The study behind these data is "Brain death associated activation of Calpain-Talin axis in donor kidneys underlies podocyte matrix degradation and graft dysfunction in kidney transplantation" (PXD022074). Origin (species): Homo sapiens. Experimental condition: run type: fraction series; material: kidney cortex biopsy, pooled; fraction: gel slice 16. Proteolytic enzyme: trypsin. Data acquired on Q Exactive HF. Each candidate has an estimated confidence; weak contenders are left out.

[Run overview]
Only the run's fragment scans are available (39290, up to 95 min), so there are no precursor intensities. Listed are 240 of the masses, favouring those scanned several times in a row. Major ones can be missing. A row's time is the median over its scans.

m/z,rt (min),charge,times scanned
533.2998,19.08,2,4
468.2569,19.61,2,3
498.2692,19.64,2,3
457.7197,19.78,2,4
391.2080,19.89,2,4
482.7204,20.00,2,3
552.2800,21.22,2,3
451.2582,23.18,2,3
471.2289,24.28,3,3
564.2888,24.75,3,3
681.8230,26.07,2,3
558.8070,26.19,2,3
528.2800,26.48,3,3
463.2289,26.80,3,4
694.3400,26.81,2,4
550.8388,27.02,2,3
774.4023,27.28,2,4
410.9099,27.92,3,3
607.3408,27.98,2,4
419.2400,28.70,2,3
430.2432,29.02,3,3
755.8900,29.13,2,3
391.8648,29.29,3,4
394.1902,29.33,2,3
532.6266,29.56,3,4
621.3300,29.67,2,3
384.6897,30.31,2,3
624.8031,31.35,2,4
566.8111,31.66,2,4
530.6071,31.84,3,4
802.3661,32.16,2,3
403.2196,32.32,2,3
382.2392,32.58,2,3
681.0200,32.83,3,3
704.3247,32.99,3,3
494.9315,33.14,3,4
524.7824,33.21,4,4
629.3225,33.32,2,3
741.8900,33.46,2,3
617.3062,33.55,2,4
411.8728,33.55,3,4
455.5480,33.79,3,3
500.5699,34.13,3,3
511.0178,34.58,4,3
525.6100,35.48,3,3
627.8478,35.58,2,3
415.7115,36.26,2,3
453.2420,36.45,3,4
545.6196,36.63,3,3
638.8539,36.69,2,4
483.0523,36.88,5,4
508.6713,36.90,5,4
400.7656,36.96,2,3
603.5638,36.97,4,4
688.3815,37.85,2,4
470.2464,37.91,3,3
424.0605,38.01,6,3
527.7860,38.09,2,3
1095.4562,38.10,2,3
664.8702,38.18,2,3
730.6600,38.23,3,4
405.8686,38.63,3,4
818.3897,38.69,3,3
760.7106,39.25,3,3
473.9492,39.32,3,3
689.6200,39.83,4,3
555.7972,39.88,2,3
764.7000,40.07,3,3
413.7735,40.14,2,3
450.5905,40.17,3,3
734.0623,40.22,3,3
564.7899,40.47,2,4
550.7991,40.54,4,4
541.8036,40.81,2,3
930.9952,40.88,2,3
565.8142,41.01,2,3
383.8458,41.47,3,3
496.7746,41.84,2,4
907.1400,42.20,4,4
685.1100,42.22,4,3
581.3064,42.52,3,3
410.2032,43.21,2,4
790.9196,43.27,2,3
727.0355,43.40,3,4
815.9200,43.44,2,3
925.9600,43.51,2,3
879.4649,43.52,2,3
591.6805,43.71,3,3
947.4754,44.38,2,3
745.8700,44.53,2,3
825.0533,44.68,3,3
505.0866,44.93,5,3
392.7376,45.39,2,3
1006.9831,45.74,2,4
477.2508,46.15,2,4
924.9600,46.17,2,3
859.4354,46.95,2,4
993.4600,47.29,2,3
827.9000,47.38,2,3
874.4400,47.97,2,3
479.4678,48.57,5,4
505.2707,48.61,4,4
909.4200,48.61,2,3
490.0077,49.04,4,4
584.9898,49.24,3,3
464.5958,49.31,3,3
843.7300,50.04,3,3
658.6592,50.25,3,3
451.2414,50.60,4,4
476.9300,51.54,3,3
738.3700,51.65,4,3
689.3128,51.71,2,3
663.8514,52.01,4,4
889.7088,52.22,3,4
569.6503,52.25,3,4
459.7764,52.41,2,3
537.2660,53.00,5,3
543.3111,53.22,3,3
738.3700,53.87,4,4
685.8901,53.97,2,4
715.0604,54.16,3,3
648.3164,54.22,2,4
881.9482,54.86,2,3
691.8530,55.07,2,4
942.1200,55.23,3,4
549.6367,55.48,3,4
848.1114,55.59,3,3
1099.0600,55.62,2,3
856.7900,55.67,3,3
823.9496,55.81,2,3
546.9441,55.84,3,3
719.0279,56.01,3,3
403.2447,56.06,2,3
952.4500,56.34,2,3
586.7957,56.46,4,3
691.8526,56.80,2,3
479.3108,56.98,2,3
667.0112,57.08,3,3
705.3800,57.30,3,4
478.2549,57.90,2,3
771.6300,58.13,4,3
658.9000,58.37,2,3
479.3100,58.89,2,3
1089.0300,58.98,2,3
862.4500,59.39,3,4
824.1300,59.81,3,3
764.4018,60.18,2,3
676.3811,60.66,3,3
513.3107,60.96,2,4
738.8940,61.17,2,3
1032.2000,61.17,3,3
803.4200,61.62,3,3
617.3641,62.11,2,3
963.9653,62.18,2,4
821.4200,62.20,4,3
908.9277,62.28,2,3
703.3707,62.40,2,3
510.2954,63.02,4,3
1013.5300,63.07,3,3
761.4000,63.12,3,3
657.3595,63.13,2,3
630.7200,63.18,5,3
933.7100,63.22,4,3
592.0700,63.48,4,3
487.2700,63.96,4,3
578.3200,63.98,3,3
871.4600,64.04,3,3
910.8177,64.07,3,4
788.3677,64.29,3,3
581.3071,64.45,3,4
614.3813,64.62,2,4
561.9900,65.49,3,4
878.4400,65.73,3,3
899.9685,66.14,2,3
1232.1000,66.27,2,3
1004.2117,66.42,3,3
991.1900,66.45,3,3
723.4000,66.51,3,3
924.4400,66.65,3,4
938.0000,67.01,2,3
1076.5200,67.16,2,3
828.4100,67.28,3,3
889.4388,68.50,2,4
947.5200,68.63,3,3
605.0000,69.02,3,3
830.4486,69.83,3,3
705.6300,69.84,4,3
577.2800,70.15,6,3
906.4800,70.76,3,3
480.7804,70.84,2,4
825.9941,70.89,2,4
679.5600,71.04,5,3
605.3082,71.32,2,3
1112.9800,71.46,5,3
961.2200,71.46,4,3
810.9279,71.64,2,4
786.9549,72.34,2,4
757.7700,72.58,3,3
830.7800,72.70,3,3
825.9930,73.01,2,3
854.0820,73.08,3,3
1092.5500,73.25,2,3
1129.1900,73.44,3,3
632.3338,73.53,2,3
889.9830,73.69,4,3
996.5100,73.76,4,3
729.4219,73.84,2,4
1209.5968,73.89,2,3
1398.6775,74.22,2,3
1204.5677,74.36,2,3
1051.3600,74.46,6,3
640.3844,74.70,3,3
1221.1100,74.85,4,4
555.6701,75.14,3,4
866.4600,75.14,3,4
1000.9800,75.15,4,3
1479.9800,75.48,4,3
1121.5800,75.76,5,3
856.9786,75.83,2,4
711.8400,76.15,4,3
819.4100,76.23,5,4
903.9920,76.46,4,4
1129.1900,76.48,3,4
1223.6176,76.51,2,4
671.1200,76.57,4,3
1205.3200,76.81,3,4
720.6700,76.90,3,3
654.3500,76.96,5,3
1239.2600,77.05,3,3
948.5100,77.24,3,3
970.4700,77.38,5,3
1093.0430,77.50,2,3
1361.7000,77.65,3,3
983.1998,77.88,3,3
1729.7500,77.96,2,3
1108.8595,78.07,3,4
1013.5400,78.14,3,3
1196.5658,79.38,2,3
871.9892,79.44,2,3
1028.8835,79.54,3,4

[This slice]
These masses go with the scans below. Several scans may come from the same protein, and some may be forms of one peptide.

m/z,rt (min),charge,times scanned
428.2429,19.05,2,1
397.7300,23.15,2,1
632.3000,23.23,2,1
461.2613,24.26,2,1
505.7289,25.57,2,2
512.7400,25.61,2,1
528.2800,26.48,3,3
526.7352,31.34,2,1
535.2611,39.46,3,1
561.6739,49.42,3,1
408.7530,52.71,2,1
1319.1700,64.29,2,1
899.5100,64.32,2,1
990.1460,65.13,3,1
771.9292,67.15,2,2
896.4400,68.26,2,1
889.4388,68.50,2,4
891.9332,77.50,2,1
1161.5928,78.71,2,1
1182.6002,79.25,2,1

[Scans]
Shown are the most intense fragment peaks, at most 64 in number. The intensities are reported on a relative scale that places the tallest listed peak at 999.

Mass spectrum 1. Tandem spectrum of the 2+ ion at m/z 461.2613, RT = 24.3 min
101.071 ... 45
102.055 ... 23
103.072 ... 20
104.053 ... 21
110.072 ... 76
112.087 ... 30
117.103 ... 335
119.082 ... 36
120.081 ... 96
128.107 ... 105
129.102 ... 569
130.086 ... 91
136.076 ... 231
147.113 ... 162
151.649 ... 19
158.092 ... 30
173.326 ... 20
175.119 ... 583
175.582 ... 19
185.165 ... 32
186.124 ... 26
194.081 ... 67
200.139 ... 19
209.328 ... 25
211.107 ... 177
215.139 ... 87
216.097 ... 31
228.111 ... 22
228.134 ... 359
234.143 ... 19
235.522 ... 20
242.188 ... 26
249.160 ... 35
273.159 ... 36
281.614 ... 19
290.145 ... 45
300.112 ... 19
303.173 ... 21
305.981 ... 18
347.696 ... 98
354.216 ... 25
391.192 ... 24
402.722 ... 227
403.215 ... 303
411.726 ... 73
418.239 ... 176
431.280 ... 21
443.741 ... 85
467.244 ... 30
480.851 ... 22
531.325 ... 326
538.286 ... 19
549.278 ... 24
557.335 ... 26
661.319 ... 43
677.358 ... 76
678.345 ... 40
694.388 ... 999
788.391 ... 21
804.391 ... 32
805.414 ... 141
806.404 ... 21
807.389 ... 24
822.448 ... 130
Match: VQYLKDR, probability 0.99
Interpreted peaks:
101.071 ... 45 [imm(Q)]
102.055 ... 23 [n/a]
103.072 ... 20 [n/a]
104.053 ... 21 [n/a]
110.072 ... 76 [n/a]
112.087 ... 30 [imm(R-NH3)]
117.103 ... 335 [n/a]
119.082 ... 36 [n/a]
120.081 ... 96 [n/a]
128.107 ... 105 [n/a]
129.102 ... 569 [n/a]
130.086 ... 91 [n/a]
136.076 ... 231 [imm(Y)]
147.113 ... 162 [n/a]
151.649 ... 19 [n/a]
158.092 ... 30 [y1-NH3]
173.326 ... 20 [n/a]
175.119 ... 583 [y1]
175.582 ... 19 [n/a]
185.165 ... 32 [n/a]
186.124 ... 26 [n/a]
194.081 ... 67 [n/a]
200.139 ... 19 [a2]
209.328 ... 25 [n/a]
211.107 ... 177 [b2-NH3]
215.139 ... 87 [n/a]
216.097 ... 31 [n/a]
228.111 ... 22 [n/a]
228.134 ... 359 [b2]
234.143 ... 19 [n/a]
235.522 ... 20 [n/a]
242.188 ... 26 [internal LK]
249.160 ... 35 [n/a]
273.159 ... 36 [n/a]
281.614 ... 19 [n/a]
290.145 ... 45 [y2]
300.112 ... 19 [n/a]
303.173 ... 21 [n/a]
305.981 ... 18 [n/a]
347.696 ... 98 [y5²⁺]
354.216 ... 25 [n/a]
391.192 ... 24 [b3]
402.722 ... 227 [y6-H2O²⁺]
403.215 ... 303 [y6-NH3²⁺]
411.726 ... 73 [y6²⁺]
418.239 ... 176 [y3]
431.280 ... 21 [n/a]
443.741 ... 85 [n/a]
467.244 ... 30 [n/a]
480.851 ... 22 [n/a]
531.325 ... 326 [y4]
538.286 ... 19 [n/a]
549.278 ... 24 [n/a]
557.335 ... 26 [n/a]
661.319 ... 43 [n/a]
677.358 ... 76 [y5-NH3]
678.345 ... 40 [n/a]
694.388 ... 999 [y5]
788.391 ... 21 [n/a]
804.391 ... 32 [n/a]
805.414 ... 141 [y6-NH3]
806.404 ... 21 [n/a]
807.389 ... 24 [n/a]
822.448 ... 130 [y6]

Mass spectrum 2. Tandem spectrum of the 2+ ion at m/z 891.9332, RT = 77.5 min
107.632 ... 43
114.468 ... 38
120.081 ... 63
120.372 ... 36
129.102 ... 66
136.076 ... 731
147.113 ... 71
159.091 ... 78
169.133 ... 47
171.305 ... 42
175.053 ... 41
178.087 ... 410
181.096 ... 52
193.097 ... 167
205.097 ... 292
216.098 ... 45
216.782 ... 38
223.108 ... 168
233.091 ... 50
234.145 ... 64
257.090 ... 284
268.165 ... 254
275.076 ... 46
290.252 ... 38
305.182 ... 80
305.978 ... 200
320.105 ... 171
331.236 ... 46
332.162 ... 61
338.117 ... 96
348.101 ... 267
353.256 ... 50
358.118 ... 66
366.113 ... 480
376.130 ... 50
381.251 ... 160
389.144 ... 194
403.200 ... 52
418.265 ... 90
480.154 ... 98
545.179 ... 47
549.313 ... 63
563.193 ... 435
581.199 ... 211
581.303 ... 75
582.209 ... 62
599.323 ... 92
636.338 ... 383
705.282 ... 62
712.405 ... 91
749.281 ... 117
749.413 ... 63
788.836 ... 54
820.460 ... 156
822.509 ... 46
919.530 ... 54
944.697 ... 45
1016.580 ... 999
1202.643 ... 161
Match: [+42.0106]-YC[+57.0215]NTWPVAISMLASK, probability 0.90
Interpreted peaks:
107.632 ... 43 [n/a]
114.468 ... 38 [n/a]
120.081 ... 63 [n/a]
120.372 ... 36 [n/a]
129.102 ... 66 [y1-H2O]
136.076 ... 731 [imm(Y)]
147.113 ... 71 [y1]
159.091 ... 78 [imm(W)]
169.133 ... 47 [n/a]
171.305 ... 42 [n/a]
175.053 ... 41 [n/a]
178.087 ... 410 [a1]
181.096 ... 52 [n/a]
193.097 ... 167 [n/a]
205.097 ... 292 [n/a]
216.098 ... 45 [internal NT]
216.782 ... 38 [n/a]
223.108 ... 168 [n/a]
233.091 ... 50 [n/a]
234.145 ... 64 [y2]
257.090 ... 284 [n/a]
268.165 ... 254 [internal PVA]
275.076 ... 46 [n/a]
290.252 ... 38 [n/a]
305.182 ... 80 [y3]
305.978 ... 200 [n/a]
320.105 ... 171 [n/a]
331.236 ... 46 [n/a]
332.162 ... 61 [internal ISM]
338.117 ... 96 [a2]
348.101 ... 267 [b2-H2O]
353.256 ... 50 [n/a]
358.118 ... 66 [internal C[+57.0215]NT-H2O]
366.113 ... 480 [b2]
376.130 ... 50 [internal C[+57.0215]NT]
381.251 ... 160 [internal PVAI]
389.144 ... 194 [n/a]
403.200 ... 52 [internal AISM]
418.265 ... 90 [y4]
480.154 ... 98 [b3]
545.179 ... 47 [n/a]
549.313 ... 63 [y5]
563.193 ... 435 [b4-H2O]
581.199 ... 211 [b4]
581.303 ... 75 [n/a]
582.209 ... 62 [n/a]
599.323 ... 92 [internal PVAISM]
636.338 ... 383 [y6]
705.282 ... 62 [n/a]
712.405 ... 91 [n/a]
749.281 ... 117 [b5-H2O]
749.413 ... 63 [y7]
788.836 ... 54 [n/a]
820.460 ... 156 [y8]
822.509 ... 46 [n/a]
919.530 ... 54 [y9]
944.697 ... 45 [n/a]
1016.580 ... 999 [y10]
1202.643 ... 161 [y11]

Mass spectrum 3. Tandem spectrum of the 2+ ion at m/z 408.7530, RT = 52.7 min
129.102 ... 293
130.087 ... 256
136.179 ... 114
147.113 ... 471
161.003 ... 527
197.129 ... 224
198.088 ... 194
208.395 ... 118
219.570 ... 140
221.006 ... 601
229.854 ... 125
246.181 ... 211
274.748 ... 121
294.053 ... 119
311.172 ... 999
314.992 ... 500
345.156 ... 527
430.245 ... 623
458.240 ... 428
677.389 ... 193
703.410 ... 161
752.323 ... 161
Match: [+26.0157]-IGNFIVK, probability 0.90
Interpreted peaks:
129.102 ... 293 [y1-H2O]
130.087 ... 256 [y1-NH3]
136.179 ... 114 [n/a]
147.113 ... 471 [y1]
161.003 ... 527 [n/a]
197.129 ... 224 [b2]
198.088 ... 194 [n/a]
208.395 ... 118 [n/a]
219.570 ... 140 [n/a]
221.006 ... 601 [n/a]
229.854 ... 125 [n/a]
246.181 ... 211 [y2]
274.748 ... 121 [n/a]
294.053 ... 119 [n/a]
311.172 ... 999 [b3]
314.992 ... 500 [n/a]
345.156 ... 527 [n/a]
430.245 ... 623 [a4]
458.240 ... 428 [b4]
677.389 ... 193 [n/a]
703.410 ... 161 [n/a]
752.323 ... 161 [n/a]

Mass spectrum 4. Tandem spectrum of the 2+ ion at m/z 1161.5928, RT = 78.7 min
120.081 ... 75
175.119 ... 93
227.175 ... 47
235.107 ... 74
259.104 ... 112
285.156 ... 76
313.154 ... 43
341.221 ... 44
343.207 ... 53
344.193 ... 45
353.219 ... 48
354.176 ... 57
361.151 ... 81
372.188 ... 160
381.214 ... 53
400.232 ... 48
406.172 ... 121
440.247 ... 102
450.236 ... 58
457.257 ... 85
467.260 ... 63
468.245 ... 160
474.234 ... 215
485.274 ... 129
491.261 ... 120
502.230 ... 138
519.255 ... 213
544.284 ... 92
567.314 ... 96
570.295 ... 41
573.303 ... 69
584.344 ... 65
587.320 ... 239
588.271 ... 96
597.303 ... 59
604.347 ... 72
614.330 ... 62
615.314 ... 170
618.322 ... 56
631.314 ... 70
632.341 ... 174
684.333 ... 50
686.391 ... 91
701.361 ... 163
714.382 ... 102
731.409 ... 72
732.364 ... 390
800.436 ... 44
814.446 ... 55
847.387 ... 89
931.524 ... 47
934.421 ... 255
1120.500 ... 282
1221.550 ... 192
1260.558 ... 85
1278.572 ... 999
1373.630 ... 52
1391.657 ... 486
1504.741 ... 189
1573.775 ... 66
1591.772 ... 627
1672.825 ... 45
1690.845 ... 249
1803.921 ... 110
Match: FSGNLLVSLLGTWSDTSSGGPAR, probability 0.99
Interpreted peaks:
120.081 ... 75 [imm(F)]
175.119 ... 93 [y1]
227.175 ... 47 [internal LL]
235.107 ... 74 [b2]
259.104 ... 112 [internal SGN]
285.156 ... 76 [internal GNL]
313.154 ... 43 [n/a]
341.221 ... 44 [internal NLL]
343.207 ... 53 [y3]
344.193 ... 45 [n/a]
353.219 ... 48 [n/a]
354.176 ... 57 [n/a]
361.151 ... 81 [n/a]
372.188 ... 160 [internal SGNL]
381.214 ... 53 [n/a]
400.232 ... 48 [y4]
406.172 ... 121 [b4]
440.247 ... 102 [n/a]
450.236 ... 58 [n/a]
457.257 ... 85 [y5]
467.260 ... 63 [n/a]
468.245 ... 160 [n/a]
474.234 ... 215 [n/a]
485.274 ... 129 [n/a]
491.261 ... 120 [a5]
502.230 ... 138 [b5-NH3]
519.255 ... 213 [b5]
544.284 ... 92 [y6]
567.314 ... 96 [n/a]
570.295 ... 41 [n/a]
573.303 ... 69 [n/a]
584.344 ... 65 [n/a]
587.320 ... 239 [n/a]
588.271 ... 96 [n/a]
597.303 ... 59 [n/a]
604.347 ... 72 [a6]
614.330 ... 62 [b6-H2O]
615.314 ... 170 [b6-NH3]
618.322 ... 56 [n/a]
631.314 ... 70 [y7]
632.341 ... 174 [b6]
684.333 ... 50 [n/a]
686.391 ... 91 [n/a]
701.361 ... 163 [n/a]
714.382 ... 102 [b7-NH3]
731.409 ... 72 [b7]
732.364 ... 390 [y8]
800.436 ... 44 [b8-H2O]
814.446 ... 55 [n/a]
847.387 ... 89 [y9]
931.524 ... 47 [b9]
934.421 ... 255 [y10]
1120.500 ... 282 [y11]
1221.550 ... 192 [y12]
1260.558 ... 85 [y13-H2O]
1278.572 ... 999 [y13]
1373.630 ... 52 [n/a]
1391.657 ... 486 [y14]
1504.741 ... 189 [y15]
1573.775 ... 66 [n/a]
1591.772 ... 627 [y16]
1672.825 ... 45 [y17-H2O]
1690.845 ... 249 [y17]
1803.921 ... 110 [y18]

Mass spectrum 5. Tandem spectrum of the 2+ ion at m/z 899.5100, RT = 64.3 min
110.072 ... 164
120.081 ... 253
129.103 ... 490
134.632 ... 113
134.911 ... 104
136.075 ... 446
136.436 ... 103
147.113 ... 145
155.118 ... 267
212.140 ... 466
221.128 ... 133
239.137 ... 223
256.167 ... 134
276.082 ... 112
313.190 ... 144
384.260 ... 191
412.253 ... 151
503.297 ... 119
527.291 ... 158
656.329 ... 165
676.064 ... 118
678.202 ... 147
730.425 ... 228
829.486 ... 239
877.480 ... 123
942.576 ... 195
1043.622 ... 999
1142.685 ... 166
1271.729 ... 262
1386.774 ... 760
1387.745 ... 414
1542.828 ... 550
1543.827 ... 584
Match: [+26.0157]-TKGVDEVTIVNILTNR, probability 0.85
Interpreted peaks:
110.072 ... 164 [n/a]
120.081 ... 253 [n/a]
129.103 ... 490 [n/a]
134.632 ... 113 [n/a]
134.911 ... 104 [n/a]
136.075 ... 446 [n/a]
136.436 ... 103 [n/a]
147.113 ... 145 [n/a]
155.118 ... 267 [n/a]
212.140 ... 466 [n/a]
221.128 ... 133 [n/a]
239.137 ... 223 [b2-NH3]
256.167 ... 134 [b2]
276.082 ... 112 [n/a]
313.190 ... 144 [b3]
384.260 ... 191 [a4]
412.253 ... 151 [b4]
503.297 ... 119 [y4]
527.291 ... 158 [b5]
656.329 ... 165 [b6]
676.064 ... 118 [n/a]
678.202 ... 147 [n/a]
730.425 ... 228 [y6]
829.486 ... 239 [y7]
877.480 ... 123 [n/a]
942.576 ... 195 [y8]
1043.622 ... 999 [y9]
1142.685 ... 166 [y10]
1271.729 ... 262 [y11]
1386.774 ... 760 [y12]
1387.745 ... 414 [n/a]
1542.828 ... 550 [y14]
1543.827 ... 584 [y14 M+1]

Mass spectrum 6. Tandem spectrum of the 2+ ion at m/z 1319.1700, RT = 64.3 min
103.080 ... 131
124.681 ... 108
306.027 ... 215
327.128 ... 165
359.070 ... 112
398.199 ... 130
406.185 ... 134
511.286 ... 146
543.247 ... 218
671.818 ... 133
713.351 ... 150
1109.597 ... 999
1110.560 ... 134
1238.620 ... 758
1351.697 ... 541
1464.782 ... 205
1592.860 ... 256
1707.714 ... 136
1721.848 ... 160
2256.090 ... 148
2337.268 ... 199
Match: LPDNVTFEEGALIEPLSVGIHAC[+57.0215]R, probability 0.90
Interpreted peaks:
103.080 ... 131 [n/a]
124.681 ... 108 [n/a]
306.027 ... 215 [n/a]
327.128 ... 165 [internal PDN]
359.070 ... 112 [n/a]
398.199 ... 130 [n/a]
406.185 ... 134 [y3]
511.286 ... 146 [n/a]
543.247 ... 218 [y4]
671.818 ... 133 [n/a]
713.351 ... 150 [y6]
1109.597 ... 999 [y10]
1110.560 ... 134 [n/a]
1238.620 ... 758 [y11]
1351.697 ... 541 [y12]
1464.782 ... 205 [y13]
1592.860 ... 256 [y15]
1707.714 ... 136 [n/a]
1721.848 ... 160 [b16-NH3]
2256.090 ... 148 [n/a]
2337.268 ... 199 [n/a]

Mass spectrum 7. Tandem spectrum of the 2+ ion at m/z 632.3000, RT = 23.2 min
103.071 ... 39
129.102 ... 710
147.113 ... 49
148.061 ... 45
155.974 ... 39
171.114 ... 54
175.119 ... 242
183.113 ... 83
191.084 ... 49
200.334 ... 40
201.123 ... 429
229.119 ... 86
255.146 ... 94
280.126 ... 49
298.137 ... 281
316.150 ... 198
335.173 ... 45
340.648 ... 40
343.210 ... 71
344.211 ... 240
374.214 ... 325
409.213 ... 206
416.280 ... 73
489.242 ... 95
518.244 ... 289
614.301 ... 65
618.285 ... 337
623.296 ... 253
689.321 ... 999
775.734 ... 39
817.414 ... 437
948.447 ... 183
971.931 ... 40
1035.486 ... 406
Match: EVSMKAEDAQR, probability 0.90
Interpreted peaks:
103.071 ... 39 [n/a]
129.102 ... 710 [n/a]
147.113 ... 49 [n/a]
148.061 ... 45 [n/a]
155.974 ... 39 [n/a]
171.114 ... 54 [n/a]
175.119 ... 242 [y1]
183.113 ... 83 [n/a]
191.084 ... 49 [n/a]
200.334 ... 40 [n/a]
201.123 ... 429 [a2]
229.119 ... 86 [b2]
255.146 ... 94 [n/a]
280.126 ... 49 [n/a]
298.137 ... 281 [b3-H2O]
316.150 ... 198 [b3]
335.173 ... 45 [n/a]
340.648 ... 40 [n/a]
343.210 ... 71 [n/a]
344.211 ... 240 [n/a]
374.214 ... 325 [y3]
409.213 ... 206 [y7²⁺]
416.280 ... 73 [n/a]
489.242 ... 95 [y4]
518.244 ... 289 [y9²⁺]
614.301 ... 65 [n/a]
618.285 ... 337 [y5]
623.296 ... 253 [precursor-H2O²⁺]
689.321 ... 999 [y6]
775.734 ... 39 [n/a]
817.414 ... 437 [y7]
948.447 ... 183 [y8]
971.931 ... 40 [n/a]
1035.486 ... 406 [y9]

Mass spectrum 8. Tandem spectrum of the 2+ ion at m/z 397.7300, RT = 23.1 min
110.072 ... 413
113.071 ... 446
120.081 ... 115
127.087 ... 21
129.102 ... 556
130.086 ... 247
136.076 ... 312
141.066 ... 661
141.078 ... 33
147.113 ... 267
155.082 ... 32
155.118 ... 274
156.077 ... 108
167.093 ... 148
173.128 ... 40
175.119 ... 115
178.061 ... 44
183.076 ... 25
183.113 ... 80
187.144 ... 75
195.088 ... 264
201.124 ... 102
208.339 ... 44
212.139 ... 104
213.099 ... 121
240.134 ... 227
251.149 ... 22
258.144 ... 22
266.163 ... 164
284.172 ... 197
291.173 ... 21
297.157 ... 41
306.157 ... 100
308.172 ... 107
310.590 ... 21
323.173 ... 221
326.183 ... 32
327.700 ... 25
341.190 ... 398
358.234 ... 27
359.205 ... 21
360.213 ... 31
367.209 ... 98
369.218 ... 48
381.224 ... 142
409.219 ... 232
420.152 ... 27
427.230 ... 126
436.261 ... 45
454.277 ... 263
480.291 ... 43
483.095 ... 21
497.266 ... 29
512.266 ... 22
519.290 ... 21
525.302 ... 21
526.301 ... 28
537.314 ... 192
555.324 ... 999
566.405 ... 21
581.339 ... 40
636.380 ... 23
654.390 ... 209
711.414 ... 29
Match: [+26.0157]-GGVTLGHK, probability 0.85
Interpreted peaks:
110.072 ... 413 [imm(H)]
113.071 ... 446 [a2]
120.081 ... 115 [n/a]
127.087 ... 21 [n/a]
129.102 ... 556 [y1-H2O]
130.086 ... 247 [y1-NH3]
136.076 ... 312 [n/a]
141.066 ... 661 [b2]
141.078 ... 33 [n/a]
147.113 ... 267 [y1]
155.082 ... 32 [n/a]
155.118 ... 274 [n/a]
156.077 ... 108 [n/a]
167.093 ... 148 [internal GH-CO]
173.128 ... 40 [internal VT-CO]
175.119 ... 115 [n/a]
178.061 ... 44 [n/a]
183.076 ... 25 [n/a]
183.113 ... 80 [internal VT-H2O]
187.144 ... 75 [n/a]
195.088 ... 264 [internal GH]
201.124 ... 102 [internal VT]
208.339 ... 44 [n/a]
212.139 ... 104 [a3]
213.099 ... 121 [n/a]
240.134 ... 227 [b3]
251.149 ... 22 [n/a]
258.144 ... 22 [internal GVT]
266.163 ... 164 [y2-H2O]
284.172 ... 197 [y2]
291.173 ... 21 [n/a]
297.157 ... 41 [n/a]
306.157 ... 100 [n/a]
308.172 ... 107 [internal LGH]
310.590 ... 21 [n/a]
323.173 ... 221 [b4-H2O]
326.183 ... 32 [n/a]
327.700 ... 25 [y6²⁺]
341.190 ... 398 [y3]
358.234 ... 27 [n/a]
359.205 ... 21 [n/a]
360.213 ... 31 [n/a]
367.209 ... 98 [n/a]
369.218 ... 48 [n/a]
381.224 ... 142 [n/a]
409.219 ... 232 [internal TLGH]
420.152 ... 27 [n/a]
427.230 ... 126 [n/a]
436.261 ... 45 [n/a]
454.277 ... 263 [y4]
480.291 ... 43 [n/a]
483.095 ... 21 [n/a]
497.266 ... 29 [n/a]
512.266 ... 22 [n/a]
519.290 ... 21 [n/a]
525.302 ... 21 [n/a]
526.301 ... 28 [n/a]
537.314 ... 192 [y5-H2O]
555.324 ... 999 [y5]
566.405 ... 21 [n/a]
581.339 ... 40 [n/a]
636.380 ... 23 [y6-H2O]
654.390 ... 209 [y6]
711.414 ... 29 [y7]

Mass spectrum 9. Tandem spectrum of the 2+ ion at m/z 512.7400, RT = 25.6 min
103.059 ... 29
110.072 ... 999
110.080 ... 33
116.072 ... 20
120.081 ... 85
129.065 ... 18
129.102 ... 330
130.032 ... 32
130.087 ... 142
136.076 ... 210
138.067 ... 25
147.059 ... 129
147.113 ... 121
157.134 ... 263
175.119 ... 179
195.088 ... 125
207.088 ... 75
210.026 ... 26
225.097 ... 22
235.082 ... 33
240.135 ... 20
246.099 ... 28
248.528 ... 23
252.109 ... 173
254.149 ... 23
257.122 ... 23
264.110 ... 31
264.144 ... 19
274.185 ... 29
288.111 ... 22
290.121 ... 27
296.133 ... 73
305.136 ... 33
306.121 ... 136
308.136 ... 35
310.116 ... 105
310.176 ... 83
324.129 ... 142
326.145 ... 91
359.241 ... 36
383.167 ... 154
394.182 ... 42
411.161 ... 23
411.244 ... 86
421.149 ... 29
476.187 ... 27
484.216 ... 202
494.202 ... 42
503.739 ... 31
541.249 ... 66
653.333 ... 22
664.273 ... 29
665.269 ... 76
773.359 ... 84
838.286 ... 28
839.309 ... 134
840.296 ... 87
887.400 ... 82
Match: HNAAFC[+71.0371]YK, probability 0.90
Interpreted peaks:
103.059 ... 29 [n/a]
110.072 ... 999 [imm(H)]
110.080 ... 33 [n/a]
116.072 ... 20 [n/a]
120.081 ... 85 [imm(F)]
129.065 ... 18 [n/a]
129.102 ... 330 [y1-H2O]
130.032 ... 32 [n/a]
130.087 ... 142 [y1-NH3]
136.076 ... 210 [imm(Y)]
138.067 ... 25 [n/a]
147.059 ... 129 [n/a]
147.113 ... 121 [y1]
157.134 ... 263 [n/a]
175.119 ... 179 [n/a]
195.088 ... 125 [n/a]
207.088 ... 75 [n/a]
210.026 ... 26 [n/a]
225.097 ... 22 [n/a]
235.082 ... 33 [b2-NH3]
240.135 ... 20 [n/a]
246.099 ... 28 [n/a]
248.528 ... 23 [n/a]
252.109 ... 173 [b2]
254.149 ... 23 [n/a]
257.122 ... 23 [internal NAA]
264.110 ... 31 [n/a]
264.144 ... 19 [n/a]
274.185 ... 29 [n/a]
288.111 ... 22 [n/a]
290.121 ... 27 [n/a]
296.133 ... 73 [n/a]
305.136 ... 33 [b3-H2O]
306.121 ... 136 [b3-NH3]
308.136 ... 35 [n/a]
310.116 ... 105 [n/a]
310.176 ... 83 [y2]
324.129 ... 142 [n/a]
326.145 ... 91 [n/a]
359.241 ... 36 [n/a]
383.167 ... 154 [n/a]
394.182 ... 42 [b4]
411.161 ... 23 [n/a]
411.244 ... 86 [n/a]
421.149 ... 29 [n/a]
476.187 ... 27 [n/a]
484.216 ... 202 [y3]
494.202 ... 42 [n/a]
503.739 ... 31 [precursor-H2O²⁺]
541.249 ... 66 [b5]
653.333 ... 22 [n/a]
664.273 ... 29 [n/a]
665.269 ... 76 [n/a]
773.359 ... 84 [y6]
838.286 ... 28 [n/a]
839.309 ... 134 [n/a]
840.296 ... 87 [n/a]
887.400 ... 82 [y7]

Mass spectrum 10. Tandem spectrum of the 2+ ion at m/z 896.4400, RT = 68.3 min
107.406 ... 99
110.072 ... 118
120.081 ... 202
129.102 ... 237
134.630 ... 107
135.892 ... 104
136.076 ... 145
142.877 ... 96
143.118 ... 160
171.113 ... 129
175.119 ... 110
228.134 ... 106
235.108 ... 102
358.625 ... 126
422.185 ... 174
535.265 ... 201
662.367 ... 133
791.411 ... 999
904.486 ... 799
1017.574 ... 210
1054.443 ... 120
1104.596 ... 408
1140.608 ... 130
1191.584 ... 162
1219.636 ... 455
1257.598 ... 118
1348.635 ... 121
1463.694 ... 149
Match: GLGTDEDSLIE[+14.0157]IIC[+57.0215]SR, probability 0.50
Interpreted peaks:
107.406 ... 99 [n/a]
110.072 ... 118 [n/a]
120.081 ... 202 [n/a]
129.102 ... 237 [n/a]
134.630 ... 107 [n/a]
135.892 ... 104 [n/a]
136.076 ... 145 [n/a]
142.877 ... 96 [n/a]
143.118 ... 160 [a2]
171.113 ... 129 [b2]
175.119 ... 110 [y1]
228.134 ... 106 [b3]
235.108 ... 102 [n/a]
358.625 ... 126 [n/a]
422.185 ... 174 [y3]
535.265 ... 201 [y4]
662.367 ... 133 [n/a]
791.411 ... 999 [y6]
904.486 ... 799 [y7]
1017.574 ... 210 [y8]
1054.443 ... 120 [n/a]
1104.596 ... 408 [y9]
1140.608 ... 130 [n/a]
1191.584 ... 162 [n/a]
1219.636 ... 455 [y10]
1257.598 ... 118 [b12]
1348.635 ... 121 [n/a]
1463.694 ... 149 [y12]

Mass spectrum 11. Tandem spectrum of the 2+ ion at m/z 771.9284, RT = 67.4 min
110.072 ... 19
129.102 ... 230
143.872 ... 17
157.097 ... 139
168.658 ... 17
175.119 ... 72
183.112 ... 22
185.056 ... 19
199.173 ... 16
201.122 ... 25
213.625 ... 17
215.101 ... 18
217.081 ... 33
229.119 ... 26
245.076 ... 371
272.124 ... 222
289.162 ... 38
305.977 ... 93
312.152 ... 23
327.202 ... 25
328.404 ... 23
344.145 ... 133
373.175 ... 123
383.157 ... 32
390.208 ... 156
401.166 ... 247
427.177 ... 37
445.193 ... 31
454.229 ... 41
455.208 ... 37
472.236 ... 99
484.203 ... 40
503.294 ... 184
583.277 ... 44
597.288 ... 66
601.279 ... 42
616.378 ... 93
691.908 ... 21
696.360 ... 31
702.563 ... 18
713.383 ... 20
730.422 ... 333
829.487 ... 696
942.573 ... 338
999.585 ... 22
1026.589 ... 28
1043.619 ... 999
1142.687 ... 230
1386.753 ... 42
Compared with scan 5, the neutral mass is about 255.16 Da lighter. The peaks in common include scan 5's y4, y6, y7, y8, y9, y10 and y12. Shifted by that mass: scan 5's b5 to 272.12 (b3 here), b6 to 401.17 (b4 here).
Match: GVDEVTIVNILTNR, probability 0.99
Interpreted peaks:
110.072 ... 19 [n/a]
129.102 ... 230 [a2]
143.872 ... 17 [n/a]
157.097 ... 139 [b2]
168.658 ... 17 [n/a]
175.119 ... 72 [y1]
183.112 ... 22 [internal VT-H2O]
185.056 ... 19 [n/a]
199.173 ... 16 [n/a]
201.122 ... 25 [internal VT]
213.625 ... 17 [n/a]
215.101 ... 18 [internal VD]
217.081 ... 33 [internal DE-CO]
229.119 ... 26 [internal EV]
245.076 ... 371 [internal DE]
272.124 ... 222 [b3]
289.162 ... 38 [y2]
305.977 ... 93 [n/a]
312.152 ... 23 [n/a]
327.202 ... 25 [internal IVN]
328.404 ... 23 [n/a]
344.145 ... 133 [internal VDE]
373.175 ... 123 [a4]
383.157 ... 32 [b4-H2O]
390.208 ... 156 [y3]
401.166 ... 247 [b4]
427.177 ... 37 [n/a]
445.193 ... 31 [internal DEVT]
454.229 ... 41 [n/a]
455.208 ... 37 [n/a]
472.236 ... 99 [n/a]
484.203 ... 40 [n/a]
503.294 ... 184 [y4]
583.277 ... 44 [b6-H2O]
597.288 ... 66 [n/a]
601.279 ... 42 [b6]
616.378 ... 93 [y5]
691.908 ... 21 [n/a]
696.360 ... 31 [b7-H2O]
702.563 ... 18 [n/a]
713.383 ... 20 [n/a]
730.422 ... 333 [y6]
829.487 ... 696 [y7]
942.573 ... 338 [y8]
999.585 ... 22 [n/a]
1026.589 ... 28 [y9-NH3]
1043.619 ... 999 [y9]
1142.687 ... 230 [y10]
1386.753 ... 42 [y12]

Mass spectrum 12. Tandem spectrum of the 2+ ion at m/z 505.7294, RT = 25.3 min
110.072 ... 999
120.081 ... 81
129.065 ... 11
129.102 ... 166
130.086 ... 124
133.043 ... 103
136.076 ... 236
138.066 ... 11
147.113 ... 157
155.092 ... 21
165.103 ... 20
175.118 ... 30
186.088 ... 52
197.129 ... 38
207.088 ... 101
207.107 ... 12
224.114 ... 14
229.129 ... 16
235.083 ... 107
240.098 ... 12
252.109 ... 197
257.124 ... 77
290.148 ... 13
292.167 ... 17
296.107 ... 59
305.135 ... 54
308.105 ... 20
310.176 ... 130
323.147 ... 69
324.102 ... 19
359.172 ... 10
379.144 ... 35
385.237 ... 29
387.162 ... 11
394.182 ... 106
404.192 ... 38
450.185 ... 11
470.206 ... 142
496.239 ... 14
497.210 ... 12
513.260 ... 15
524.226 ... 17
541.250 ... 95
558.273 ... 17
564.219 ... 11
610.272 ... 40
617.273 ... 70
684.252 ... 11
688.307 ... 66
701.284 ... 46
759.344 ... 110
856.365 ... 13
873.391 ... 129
Relative to scan 9, the neutral mass is about 14.02 Da lighter. Recurring here: scan 9's b2, b4, b5, y1 and y2. Shifted by that mass: that scan's y3 to 470.21, y6 to 759.34, y7 to 873.39.
Match: HNAAFC[+57.0215]YK, probability 0.99
Interpreted peaks:
110.072 ... 999 [imm(H)]
120.081 ... 81 [imm(F)]
129.065 ... 11 [n/a]
129.102 ... 166 [y1-H2O]
130.086 ... 124 [y1-NH3]
133.043 ... 103 [imm(C(cam))]
136.076 ... 236 [imm(Y)]
138.066 ... 11 [n/a]
147.113 ... 157 [y1]
155.092 ... 21 [n/a]
165.103 ... 20 [n/a]
175.118 ... 30 [n/a]
186.088 ... 52 [internal NA]
197.129 ... 38 [n/a]
207.088 ... 101 [n/a]
207.107 ... 12 [n/a]
224.114 ... 14 [a2]
229.129 ... 16 [n/a]
235.083 ... 107 [b2-NH3]
240.098 ... 12 [n/a]
252.109 ... 197 [b2]
257.124 ... 77 [internal NAA]
290.148 ... 13 [internal AAF]
292.167 ... 17 [y2-H2O]
296.107 ... 59 [internal C[+57.0215]Y-CO]
305.135 ... 54 [b3-H2O]
308.105 ... 20 [internal FC[+57.0215]]
310.176 ... 130 [y2]
323.147 ... 69 [b3]
324.102 ... 19 [internal C[+57.0215]Y]
359.172 ... 10 [n/a]
379.144 ... 35 [internal AFC[+57.0215]]
385.237 ... 29 [n/a]
387.162 ... 11 [n/a]
394.182 ... 106 [b4]
404.192 ... 38 [internal NAAF]
450.185 ... 11 [n/a]
470.206 ... 142 [y3]
496.239 ... 14 [n/a]
497.210 ... 12 [precursor-NH3²⁺]
513.260 ... 15 [n/a]
524.226 ... 17 [b5-NH3]
541.250 ... 95 [b5]
558.273 ... 17 [n/a]
564.219 ... 11 [n/a]
610.272 ... 40 [n/a]
617.273 ... 70 [y4]
684.252 ... 11 [b6-NH3]
688.307 ... 66 [y5]
701.284 ... 46 [b6]
759.344 ... 110 [y6]
856.365 ... 13 [y7-NH3]
873.391 ... 129 [y7]

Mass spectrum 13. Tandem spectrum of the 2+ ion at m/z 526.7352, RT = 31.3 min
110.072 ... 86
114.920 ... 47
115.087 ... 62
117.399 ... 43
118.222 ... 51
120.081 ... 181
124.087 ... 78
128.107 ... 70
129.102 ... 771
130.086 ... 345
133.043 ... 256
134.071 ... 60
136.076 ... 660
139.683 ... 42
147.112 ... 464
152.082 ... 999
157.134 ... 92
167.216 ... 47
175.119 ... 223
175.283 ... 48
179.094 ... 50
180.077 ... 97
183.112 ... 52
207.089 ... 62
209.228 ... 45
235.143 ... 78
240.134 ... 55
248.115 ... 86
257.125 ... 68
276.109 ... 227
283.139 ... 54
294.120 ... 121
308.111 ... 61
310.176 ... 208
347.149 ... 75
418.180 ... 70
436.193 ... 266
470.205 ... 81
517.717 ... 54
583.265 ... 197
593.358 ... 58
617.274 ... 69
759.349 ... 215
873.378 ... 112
Relative to scan 12, this peptide measures about 42.01 Da heavier. The peaks in common include scan 12's y1, y2, y3, y4 and y6. Moved by the same mass: that scan's b2 to 294.12, b4 to 436.19, b5 to 583.27.
Match: [+42.0106]-HNAAFC[+57.0215]YK, probability 0.90
Interpreted peaks:
110.072 ... 86 [imm(H)]
114.920 ... 47 [n/a]
115.087 ... 62 [n/a]
117.399 ... 43 [n/a]
118.222 ... 51 [n/a]
120.081 ... 181 [imm(F)]
124.087 ... 78 [n/a]
128.107 ... 70 [n/a]
129.102 ... 771 [y1-H2O]
130.086 ... 345 [y1-NH3]
133.043 ... 256 [imm(C(cam))]
134.071 ... 60 [n/a]
136.076 ... 660 [imm(Y)]
139.683 ... 42 [n/a]
147.112 ... 464 [y1]
152.082 ... 999 [a1]
157.134 ... 92 [n/a]
167.216 ... 47 [n/a]
175.119 ... 223 [n/a]
175.283 ... 48 [n/a]
179.094 ... 50 [n/a]
180.077 ... 97 [b1]
183.112 ... 52 [n/a]
207.089 ... 62 [n/a]
209.228 ... 45 [n/a]
235.143 ... 78 [n/a]
240.134 ... 55 [n/a]
248.115 ... 86 [n/a]
257.125 ... 68 [internal NAA]
276.109 ... 227 [b2-H2O]
283.139 ... 54 [n/a]
294.120 ... 121 [b2]
308.111 ... 61 [n/a]
310.176 ... 208 [y2]
347.149 ... 75 [b3-H2O]
418.180 ... 70 [b4-H2O]
436.193 ... 266 [b4]
470.205 ... 81 [y3]
517.717 ... 54 [n/a]
583.265 ... 197 [b5]
593.358 ... 58 [n/a]
617.274 ... 69 [y4]
759.349 ... 215 [y6]
873.378 ... 112 [n/a]

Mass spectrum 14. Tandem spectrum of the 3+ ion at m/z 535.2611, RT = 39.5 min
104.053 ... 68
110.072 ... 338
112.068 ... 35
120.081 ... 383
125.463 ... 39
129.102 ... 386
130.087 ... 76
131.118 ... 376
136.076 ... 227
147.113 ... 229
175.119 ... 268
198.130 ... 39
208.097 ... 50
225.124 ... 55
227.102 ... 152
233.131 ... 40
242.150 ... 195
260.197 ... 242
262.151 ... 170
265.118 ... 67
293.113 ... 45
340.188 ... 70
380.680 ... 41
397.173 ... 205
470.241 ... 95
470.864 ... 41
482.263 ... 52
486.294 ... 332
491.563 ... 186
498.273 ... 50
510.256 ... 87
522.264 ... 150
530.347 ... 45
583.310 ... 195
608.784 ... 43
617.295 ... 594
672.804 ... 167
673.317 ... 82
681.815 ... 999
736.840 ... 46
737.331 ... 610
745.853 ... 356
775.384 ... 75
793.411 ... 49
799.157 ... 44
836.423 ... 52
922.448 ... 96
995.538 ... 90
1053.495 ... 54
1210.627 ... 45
Match: LQEYMFNRPYSR, probability 0.99
Interpreted peaks:
104.053 ... 68 [imm(M)]
110.072 ... 338 [n/a]
112.068 ... 35 [n/a]
120.081 ... 383 [imm(F)]
125.463 ... 39 [n/a]
129.102 ... 386 [n/a]
130.087 ... 76 [n/a]
131.118 ... 376 [n/a]
136.076 ... 227 [imm(Y)]
147.113 ... 229 [n/a]
175.119 ... 268 [y1]
198.130 ... 39 [n/a]
208.097 ... 50 [n/a]
225.124 ... 55 [b2-NH3]
227.102 ... 152 [n/a]
233.131 ... 40 [n/a]
242.150 ... 195 [b2]
260.197 ... 242 [n/a]
262.151 ... 170 [y2]
265.118 ... 67 [internal EY-CO]
293.113 ... 45 [internal EY]
340.188 ... 70 [n/a]
380.680 ... 41 [n/a]
397.173 ... 205 [n/a]
470.241 ... 95 [y7²⁺]
470.864 ... 41 [n/a]
482.263 ... 52 [n/a]
486.294 ... 332 [n/a]
491.563 ... 186 [n/a]
498.273 ... 50 [n/a]
510.256 ... 87 [n/a]
522.264 ... 150 [y4]
530.347 ... 45 [n/a]
583.310 ... 195 [n/a]
608.784 ... 43 [y9-NH3²⁺]
617.295 ... 594 [y9²⁺]
672.804 ... 167 [y10-H2O²⁺]
673.317 ... 82 [n/a]
681.815 ... 999 [y10²⁺]
736.840 ... 46 [y11-H2O²⁺]
737.331 ... 610 [y11-NH3²⁺]
745.853 ... 356 [n/a]
775.384 ... 75 [y6-NH3]
793.411 ... 49 [n/a]
799.157 ... 44 [n/a]
836.423 ... 52 [n/a]
922.448 ... 96 [y7-NH3]
995.538 ... 90 [n/a]
1053.495 ... 54 [y8-NH3]
1210.627 ... 45 [n/a]

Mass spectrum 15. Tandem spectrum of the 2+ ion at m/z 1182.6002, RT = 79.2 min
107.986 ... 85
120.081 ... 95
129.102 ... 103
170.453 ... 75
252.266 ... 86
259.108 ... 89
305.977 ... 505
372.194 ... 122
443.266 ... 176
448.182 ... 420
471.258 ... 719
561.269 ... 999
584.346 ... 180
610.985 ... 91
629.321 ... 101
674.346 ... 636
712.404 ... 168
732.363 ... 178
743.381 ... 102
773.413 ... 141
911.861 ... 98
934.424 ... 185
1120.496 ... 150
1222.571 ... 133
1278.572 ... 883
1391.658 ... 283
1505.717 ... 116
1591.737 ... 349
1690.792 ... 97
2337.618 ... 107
Match: [+42.0106]-FSGNLLVSLLGTWSDTSSGGPAR, probability 0.40
Interpreted peaks:
107.986 ... 85 [n/a]
120.081 ... 95 [imm(F)]
129.102 ... 103 [n/a]
170.453 ... 75 [n/a]
252.266 ... 86 [n/a]
259.108 ... 89 [b2-H2O]
305.977 ... 505 [n/a]
372.194 ... 122 [n/a]
443.266 ... 176 [n/a]
448.182 ... 420 [b4]
471.258 ... 719 [n/a]
561.269 ... 999 [b5]
584.346 ... 180 [n/a]
610.985 ... 91 [n/a]
629.321 ... 101 [n/a]
674.346 ... 636 [b6]
712.404 ... 168 [n/a]
732.363 ... 178 [y8]
743.381 ... 102 [n/a]
773.413 ... 141 [b7]
911.861 ... 98 [n/a]
934.424 ... 185 [y10]
1120.496 ... 150 [y11]
1222.571 ... 133 [n/a]
1278.572 ... 883 [y13]
1391.658 ... 283 [y14]
1505.717 ... 116 [n/a]
1591.737 ... 349 [n/a]
1690.792 ... 97 [n/a]
2337.618 ... 107 [n/a]

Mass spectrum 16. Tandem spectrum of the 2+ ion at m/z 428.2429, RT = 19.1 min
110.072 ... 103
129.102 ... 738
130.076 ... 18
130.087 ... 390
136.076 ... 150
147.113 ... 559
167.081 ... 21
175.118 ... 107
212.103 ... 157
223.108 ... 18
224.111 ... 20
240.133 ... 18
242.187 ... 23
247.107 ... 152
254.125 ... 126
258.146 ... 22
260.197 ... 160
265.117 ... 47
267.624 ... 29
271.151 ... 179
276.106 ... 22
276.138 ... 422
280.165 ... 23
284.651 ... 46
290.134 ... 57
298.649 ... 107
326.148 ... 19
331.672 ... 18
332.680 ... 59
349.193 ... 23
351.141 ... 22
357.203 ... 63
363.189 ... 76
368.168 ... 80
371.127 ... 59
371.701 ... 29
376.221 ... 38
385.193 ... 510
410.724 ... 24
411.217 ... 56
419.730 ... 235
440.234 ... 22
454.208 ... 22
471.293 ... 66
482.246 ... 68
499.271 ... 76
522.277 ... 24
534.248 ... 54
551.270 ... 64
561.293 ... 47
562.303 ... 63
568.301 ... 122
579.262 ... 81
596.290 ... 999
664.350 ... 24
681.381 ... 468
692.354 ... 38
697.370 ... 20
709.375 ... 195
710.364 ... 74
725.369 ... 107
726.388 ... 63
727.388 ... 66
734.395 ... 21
Match: NRNPNLK, probability 0.98
Interpreted peaks:
110.072 ... 103 [n/a]
129.102 ... 738 [y1-H2O]
130.076 ... 18 [n/a]
130.087 ... 390 [y1-NH3]
136.076 ... 150 [n/a]
147.113 ... 559 [y1]
167.081 ... 21 [n/a]
175.118 ... 107 [n/a]
212.103 ... 157 [internal NP]
223.108 ... 18 [n/a]
224.111 ... 20 [n/a]
240.133 ... 18 [n/a]
242.187 ... 23 [y2-H2O]
247.107 ... 152 [n/a]
254.125 ... 126 [b2-NH3]
258.146 ... 22 [n/a]
260.197 ... 160 [y2]
265.117 ... 47 [n/a]
267.624 ... 29 [n/a]
271.151 ... 179 [b2]
276.106 ... 22 [n/a]
276.138 ... 422 [n/a]
280.165 ... 23 [n/a]
284.651 ... 46 [n/a]
290.134 ... 57 [b5-NH3²⁺]
298.649 ... 107 [b5²⁺]
326.148 ... 19 [internal NPN]
331.672 ... 18 [n/a]
332.680 ... 59 [n/a]
349.193 ... 23 [n/a]
351.141 ... 22 [n/a]
357.203 ... 63 [a3]
363.189 ... 76 [n/a]
368.168 ... 80 [b3-NH3]
371.127 ... 59 [n/a]
371.701 ... 29 [n/a]
376.221 ... 38 [n/a]
385.193 ... 510 [b3]
410.724 ... 24 [n/a]
411.217 ... 56 [n/a]
419.730 ... 235 [precursor-NH3²⁺]
440.234 ... 22 [n/a]
454.208 ... 22 [n/a]
471.293 ... 66 [y4]
482.246 ... 68 [b4]
499.271 ... 76 [n/a]
522.277 ... 24 [n/a]
534.248 ... 54 [n/a]
551.270 ... 64 [n/a]
561.293 ... 47 [n/a]
562.303 ... 63 [n/a]
568.301 ... 122 [n/a]
579.262 ... 81 [b5-NH3]
596.290 ... 999 [b5]
664.350 ... 24 [n/a]
681.381 ... 468 [a6]
692.354 ... 38 [b6-NH3]
697.370 ... 20 [n/a]
709.375 ... 195 [b6]
710.364 ... 74 [n/a]
725.369 ... 107 [n/a]
726.388 ... 63 [n/a]
727.388 ... 66 [n/a]
734.395 ... 21 [n/a]

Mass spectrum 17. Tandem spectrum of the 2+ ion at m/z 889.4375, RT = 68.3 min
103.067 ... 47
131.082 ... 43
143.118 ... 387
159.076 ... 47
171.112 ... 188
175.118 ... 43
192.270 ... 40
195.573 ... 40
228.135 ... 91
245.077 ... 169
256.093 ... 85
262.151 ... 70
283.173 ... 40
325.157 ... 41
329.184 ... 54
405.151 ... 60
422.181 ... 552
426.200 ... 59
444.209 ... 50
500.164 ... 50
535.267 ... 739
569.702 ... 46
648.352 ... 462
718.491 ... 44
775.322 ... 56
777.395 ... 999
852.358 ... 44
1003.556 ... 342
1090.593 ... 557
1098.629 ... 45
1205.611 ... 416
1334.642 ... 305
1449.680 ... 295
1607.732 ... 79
Match: GLGTDEDSLIEIIC[+57.0215]SR, probability 0.99
Interpreted peaks:
103.067 ... 47 [n/a]
131.082 ... 43 [internal GT-CO]
143.118 ... 387 [a2]
159.076 ... 47 [internal GT]
171.112 ... 188 [b2]
175.118 ... 43 [y1]
192.270 ... 40 [n/a]
195.573 ... 40 [n/a]
228.135 ... 91 [b3]
245.077 ... 169 [internal DE]
256.093 ... 85 [n/a]
262.151 ... 70 [y2]
283.173 ... 40 [n/a]
325.157 ... 41 [n/a]
329.184 ... 54 [b4]
405.151 ... 60 [y3-NH3]
422.181 ... 552 [y3]
426.200 ... 59 [b5-H2O]
444.209 ... 50 [b5]
500.164 ... 50 [n/a]
535.267 ... 739 [y4]
569.702 ... 46 [n/a]
648.352 ... 462 [y5]
718.491 ... 44 [n/a]
775.322 ... 56 [b8]
777.395 ... 999 [y6]
852.358 ... 44 [n/a]
1003.556 ... 342 [y8]
1090.593 ... 557 [y9]
1098.629 ... 45 [n/a]
1205.611 ... 416 [y10]
1334.642 ... 305 [y11]
1449.680 ... 295 [y12]
1607.732 ... 79 [y14]

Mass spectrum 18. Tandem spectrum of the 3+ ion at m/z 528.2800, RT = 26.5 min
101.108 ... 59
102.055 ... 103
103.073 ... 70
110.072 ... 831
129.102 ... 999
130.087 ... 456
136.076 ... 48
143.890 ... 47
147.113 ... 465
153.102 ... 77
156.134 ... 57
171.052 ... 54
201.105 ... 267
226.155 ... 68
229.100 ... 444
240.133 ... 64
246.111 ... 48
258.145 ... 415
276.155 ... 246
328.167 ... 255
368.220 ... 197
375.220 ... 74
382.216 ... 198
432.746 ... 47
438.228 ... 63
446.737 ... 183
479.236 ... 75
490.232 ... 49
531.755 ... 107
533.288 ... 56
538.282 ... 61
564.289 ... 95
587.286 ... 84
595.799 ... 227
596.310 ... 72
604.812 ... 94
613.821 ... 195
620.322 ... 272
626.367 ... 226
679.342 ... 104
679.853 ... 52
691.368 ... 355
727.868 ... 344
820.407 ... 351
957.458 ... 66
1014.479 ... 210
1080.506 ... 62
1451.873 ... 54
Match: KPMVLGHEASGTVEK, probability 0.99
Interpreted peaks:
101.108 ... 59 [a1]
102.055 ... 103 [imm(E)]
103.073 ... 70 [n/a]
110.072 ... 831 [imm(H)]
129.102 ... 999 [y1-H2O]
130.087 ... 456 [y1-NH3]
136.076 ... 48 [n/a]
143.890 ... 47 [n/a]
147.113 ... 465 [y1]
153.102 ... 77 [n/a]
156.134 ... 57 [n/a]
171.052 ... 54 [n/a]
201.105 ... 267 [internal PM-CO]
226.155 ... 68 [b2]
229.100 ... 444 [internal PM]
240.133 ... 64 [n/a]
246.111 ... 48 [n/a]
258.145 ... 415 [y2-H2O]
276.155 ... 246 [y2]
328.167 ... 255 [internal PMV]
368.220 ... 197 [n/a]
375.220 ... 74 [y3]
382.216 ... 198 [b7²⁺]
432.746 ... 47 [n/a]
438.228 ... 63 [b8-NH3²⁺]
446.737 ... 183 [b8²⁺]
479.236 ... 75 [y9²⁺]
490.232 ... 49 [n/a]
531.755 ... 107 [n/a]
533.288 ... 56 [y5]
538.282 ... 61 [n/a]
564.289 ... 95 [y11²⁺]
587.286 ... 84 [n/a]
595.799 ... 227 [b12-H2O²⁺]
596.310 ... 72 [n/a]
604.812 ... 94 [b12²⁺]
613.821 ... 195 [y12²⁺]
620.322 ... 272 [y6]
626.367 ... 226 [b6]
679.342 ... 104 [y13²⁺]
679.853 ... 52 [n/a]
691.368 ... 355 [y7]
727.868 ... 344 [y14²⁺]
820.407 ... 351 [y8]
957.458 ... 66 [y9]
1014.479 ... 210 [y10]
1080.506 ... 62 [n/a]
1451.873 ... 54 [n/a]

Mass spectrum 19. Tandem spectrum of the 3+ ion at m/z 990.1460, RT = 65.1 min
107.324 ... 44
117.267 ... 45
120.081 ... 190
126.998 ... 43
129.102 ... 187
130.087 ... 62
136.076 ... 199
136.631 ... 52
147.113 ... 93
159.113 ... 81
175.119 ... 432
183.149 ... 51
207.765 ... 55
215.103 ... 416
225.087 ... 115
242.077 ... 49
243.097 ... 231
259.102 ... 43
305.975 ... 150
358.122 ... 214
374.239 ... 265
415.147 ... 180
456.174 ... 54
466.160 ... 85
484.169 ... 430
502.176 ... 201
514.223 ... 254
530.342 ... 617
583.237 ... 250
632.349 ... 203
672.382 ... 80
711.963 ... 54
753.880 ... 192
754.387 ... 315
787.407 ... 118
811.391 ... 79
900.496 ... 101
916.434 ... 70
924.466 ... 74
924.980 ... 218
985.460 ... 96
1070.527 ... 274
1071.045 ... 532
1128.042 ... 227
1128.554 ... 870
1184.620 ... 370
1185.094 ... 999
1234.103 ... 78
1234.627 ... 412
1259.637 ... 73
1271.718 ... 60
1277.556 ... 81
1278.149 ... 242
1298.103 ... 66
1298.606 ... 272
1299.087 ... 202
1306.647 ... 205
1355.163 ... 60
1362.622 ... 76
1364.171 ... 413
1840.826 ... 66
Match: [+42.0106]-AEDGSVIDYELIDQDARDLYDAGVKR, probability 0.40
Interpreted peaks:
107.324 ... 44 [n/a]
117.267 ... 45 [n/a]
120.081 ... 190 [n/a]
126.998 ... 43 [n/a]
129.102 ... 187 [n/a]
130.087 ... 62 [n/a]
136.076 ... 199 [imm(Y)]
136.631 ... 52 [n/a]
147.113 ... 93 [n/a]
159.113 ... 81 [n/a]
175.119 ... 432 [y1]
183.149 ... 51 [n/a]
207.765 ... 55 [n/a]
215.103 ... 416 [a2]
225.087 ... 115 [b2-H2O]
242.077 ... 49 [n/a]
243.097 ... 231 [b2]
259.102 ... 43 [n/a]
305.975 ... 150 [n/a]
358.122 ... 214 [b3]
374.239 ... 265 [n/a]
415.147 ... 180 [b4]
456.174 ... 54 [n/a]
466.160 ... 85 [n/a]
484.169 ... 430 [b5-H2O]
502.176 ... 201 [b5]
514.223 ... 254 [n/a]
530.342 ... 617 [y5]
583.237 ... 250 [b6-H2O]
632.349 ... 203 [y11²⁺]
672.382 ... 80 [n/a]
711.963 ... 54 [n/a]
753.880 ... 192 [y13²⁺]
754.387 ... 315 [y13²⁺ M+1]
787.407 ... 118 [n/a]
811.391 ... 79 [y14²⁺]
900.496 ... 101 [n/a]
916.434 ... 70 [n/a]
924.466 ... 74 [y16²⁺]
924.980 ... 218 [n/a]
985.460 ... 96 [n/a]
1070.527 ... 274 [y18²⁺]
1071.045 ... 532 [n/a]
1128.042 ... 227 [y19²⁺]
1128.554 ... 870 [n/a]
1184.620 ... 370 [n/a]
1185.094 ... 999 [n/a]
1234.103 ... 78 [y21²⁺]
1234.627 ... 412 [n/a]
1259.637 ... 73 [n/a]
1271.718 ... 60 [n/a]
1277.556 ... 81 [n/a]
1278.149 ... 242 [n/a]
1298.103 ... 66 [n/a]
1298.606 ... 272 [n/a]
1299.087 ... 202 [n/a]
1306.647 ... 205 [n/a]
1355.163 ... 60 [y24-NH3²⁺]
1362.622 ... 76 [n/a]
1364.171 ... 413 [n/a]
1840.826 ... 66 [n/a]

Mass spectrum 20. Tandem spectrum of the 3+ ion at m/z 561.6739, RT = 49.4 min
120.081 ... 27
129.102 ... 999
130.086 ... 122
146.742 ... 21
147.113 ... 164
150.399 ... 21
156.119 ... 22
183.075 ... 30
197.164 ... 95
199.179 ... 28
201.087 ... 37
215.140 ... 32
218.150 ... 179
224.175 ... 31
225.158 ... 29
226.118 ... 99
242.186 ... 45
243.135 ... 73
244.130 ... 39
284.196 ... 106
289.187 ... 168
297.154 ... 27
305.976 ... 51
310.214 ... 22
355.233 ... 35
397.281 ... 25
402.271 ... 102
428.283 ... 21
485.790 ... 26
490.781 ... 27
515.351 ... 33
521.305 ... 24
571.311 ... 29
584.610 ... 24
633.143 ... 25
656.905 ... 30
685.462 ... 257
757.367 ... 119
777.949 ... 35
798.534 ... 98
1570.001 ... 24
Match: KLEAEADKIGLLLAAK, probability 0.99
Interpreted peaks:
120.081 ... 27 [n/a]
129.102 ... 999 [y1-H2O]
130.086 ... 122 [y1-NH3]
146.742 ... 21 [n/a]
147.113 ... 164 [y1]
150.399 ... 21 [n/a]
156.119 ... 22 [n/a]
183.075 ... 30 [internal EA-H2O]
197.164 ... 95 [n/a]
199.179 ... 28 [n/a]
201.087 ... 37 [internal EA]
215.140 ... 32 [internal LE-CO]
218.150 ... 179 [y2]
224.175 ... 31 [b2-H2O]
225.158 ... 29 [b2-NH3]
226.118 ... 99 [n/a]
242.186 ... 45 [b2]
243.135 ... 73 [internal LE]
244.130 ... 39 [internal DK]
284.196 ... 106 [internal IGL]
289.187 ... 168 [y3]
297.154 ... 27 [n/a]
305.976 ... 51 [n/a]
310.214 ... 22 [n/a]
355.233 ... 35 [n/a]
397.281 ... 25 [internal IGLL]
402.271 ... 102 [y4]
428.283 ... 21 [n/a]
485.790 ... 26 [n/a]
490.781 ... 27 [b9-H2O²⁺]
515.351 ... 33 [y5]
521.305 ... 24 [n/a]
571.311 ... 29 [b5]
584.610 ... 24 [n/a]
633.143 ... 25 [n/a]
656.905 ... 30 [y13²⁺]
685.462 ... 257 [y7]
757.367 ... 119 [b7]
777.949 ... 35 [y15²⁺]
798.534 ... 98 [y8]
1570.001 ... 24 [n/a]

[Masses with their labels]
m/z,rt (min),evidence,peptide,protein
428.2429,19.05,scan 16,NRNPNLK,CHI3L1
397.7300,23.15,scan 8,[+26.0157]-GGVTLGHK,SORD
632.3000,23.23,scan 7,EVSMKAEDAQR,RP2
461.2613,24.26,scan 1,VQYLKDR,CHI3L1
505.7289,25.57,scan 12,HNAAFC[+57.0215]YK,SORD
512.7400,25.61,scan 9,HNAAFC[+71.0371]YK,SORD
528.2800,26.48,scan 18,KPMVLGHEASGTVEK,SORD
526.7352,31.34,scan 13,[+42.0106]-HNAAFC[+57.0215]YK,SORD
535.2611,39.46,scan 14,LQEYMFNRPYSR,OMA1
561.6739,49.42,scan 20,KLEAEADKIGLLLAAK,OMA1
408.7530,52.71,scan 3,[+26.0157]-IGNFIVK,SORD
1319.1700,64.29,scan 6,LPDNVTFEEGALIEPLSVGIHAC[+57.0215]R,SORD
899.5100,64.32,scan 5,[+26.0157]-TKGVDEVTIVNILTNR,ANXA2
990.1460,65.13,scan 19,[+42.0106]-AEDGSVIDYELIDQDARDLYDAGVKR (only a guess),"ANXA2, if the peptide is right"
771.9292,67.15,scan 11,GVDEVTIVNILTNR,ANXA2
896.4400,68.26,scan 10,GLGTDEDSLIE[+14.0157]IIC[+57.0215]SR (uncertain),"ANXA2 (or a close relative), if the peptide is right"
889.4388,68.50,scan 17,GLGTDEDSLIEIIC[+57.0215]SR,ANXA2 (or a close relative)
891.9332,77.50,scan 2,[+42.0106]-YC[+57.0215]NTWPVAISMLASK,SORD
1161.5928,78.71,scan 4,FSGNLLVSLLGTWSDTSSGGPAR,SEC61A1
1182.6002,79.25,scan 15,[+42.0106]-FSGNLLVSLLGTWSDTSSGGPAR (only a guess),"SEC61A1, if the peptide is right"

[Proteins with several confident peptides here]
- Scans 1 and 16: 2 peptides of Chitinase-3-like protein 1 (CHI3L1, P36222). These scans cover residues 85-91 and 338-344 of its 383 residues.
- Scans 2, 3, 6, 8, 9, 12, 13 and 18: 6 peptides of Sorbitol dehydrogenase (SORD, Q00796). These scans cover residues 57-78, 135-166, 168-175 and 300-314 of its 357 residues.
- Scans 5, 11 and 17: 3 peptides of Annexin A2 (ANXA2, P07355). These scans cover residues 48-63 and 120-135 of its 339 residues. 1 of the peptides could also come from a close relative. Scans 10 and 19 may belong here too.
- Scans 14 and 20: 2 peptides of Metalloendopeptidase OMA1, mitochondrial (OMA1, Q96E52). These scans cover residues 378-405 of its 524 residues.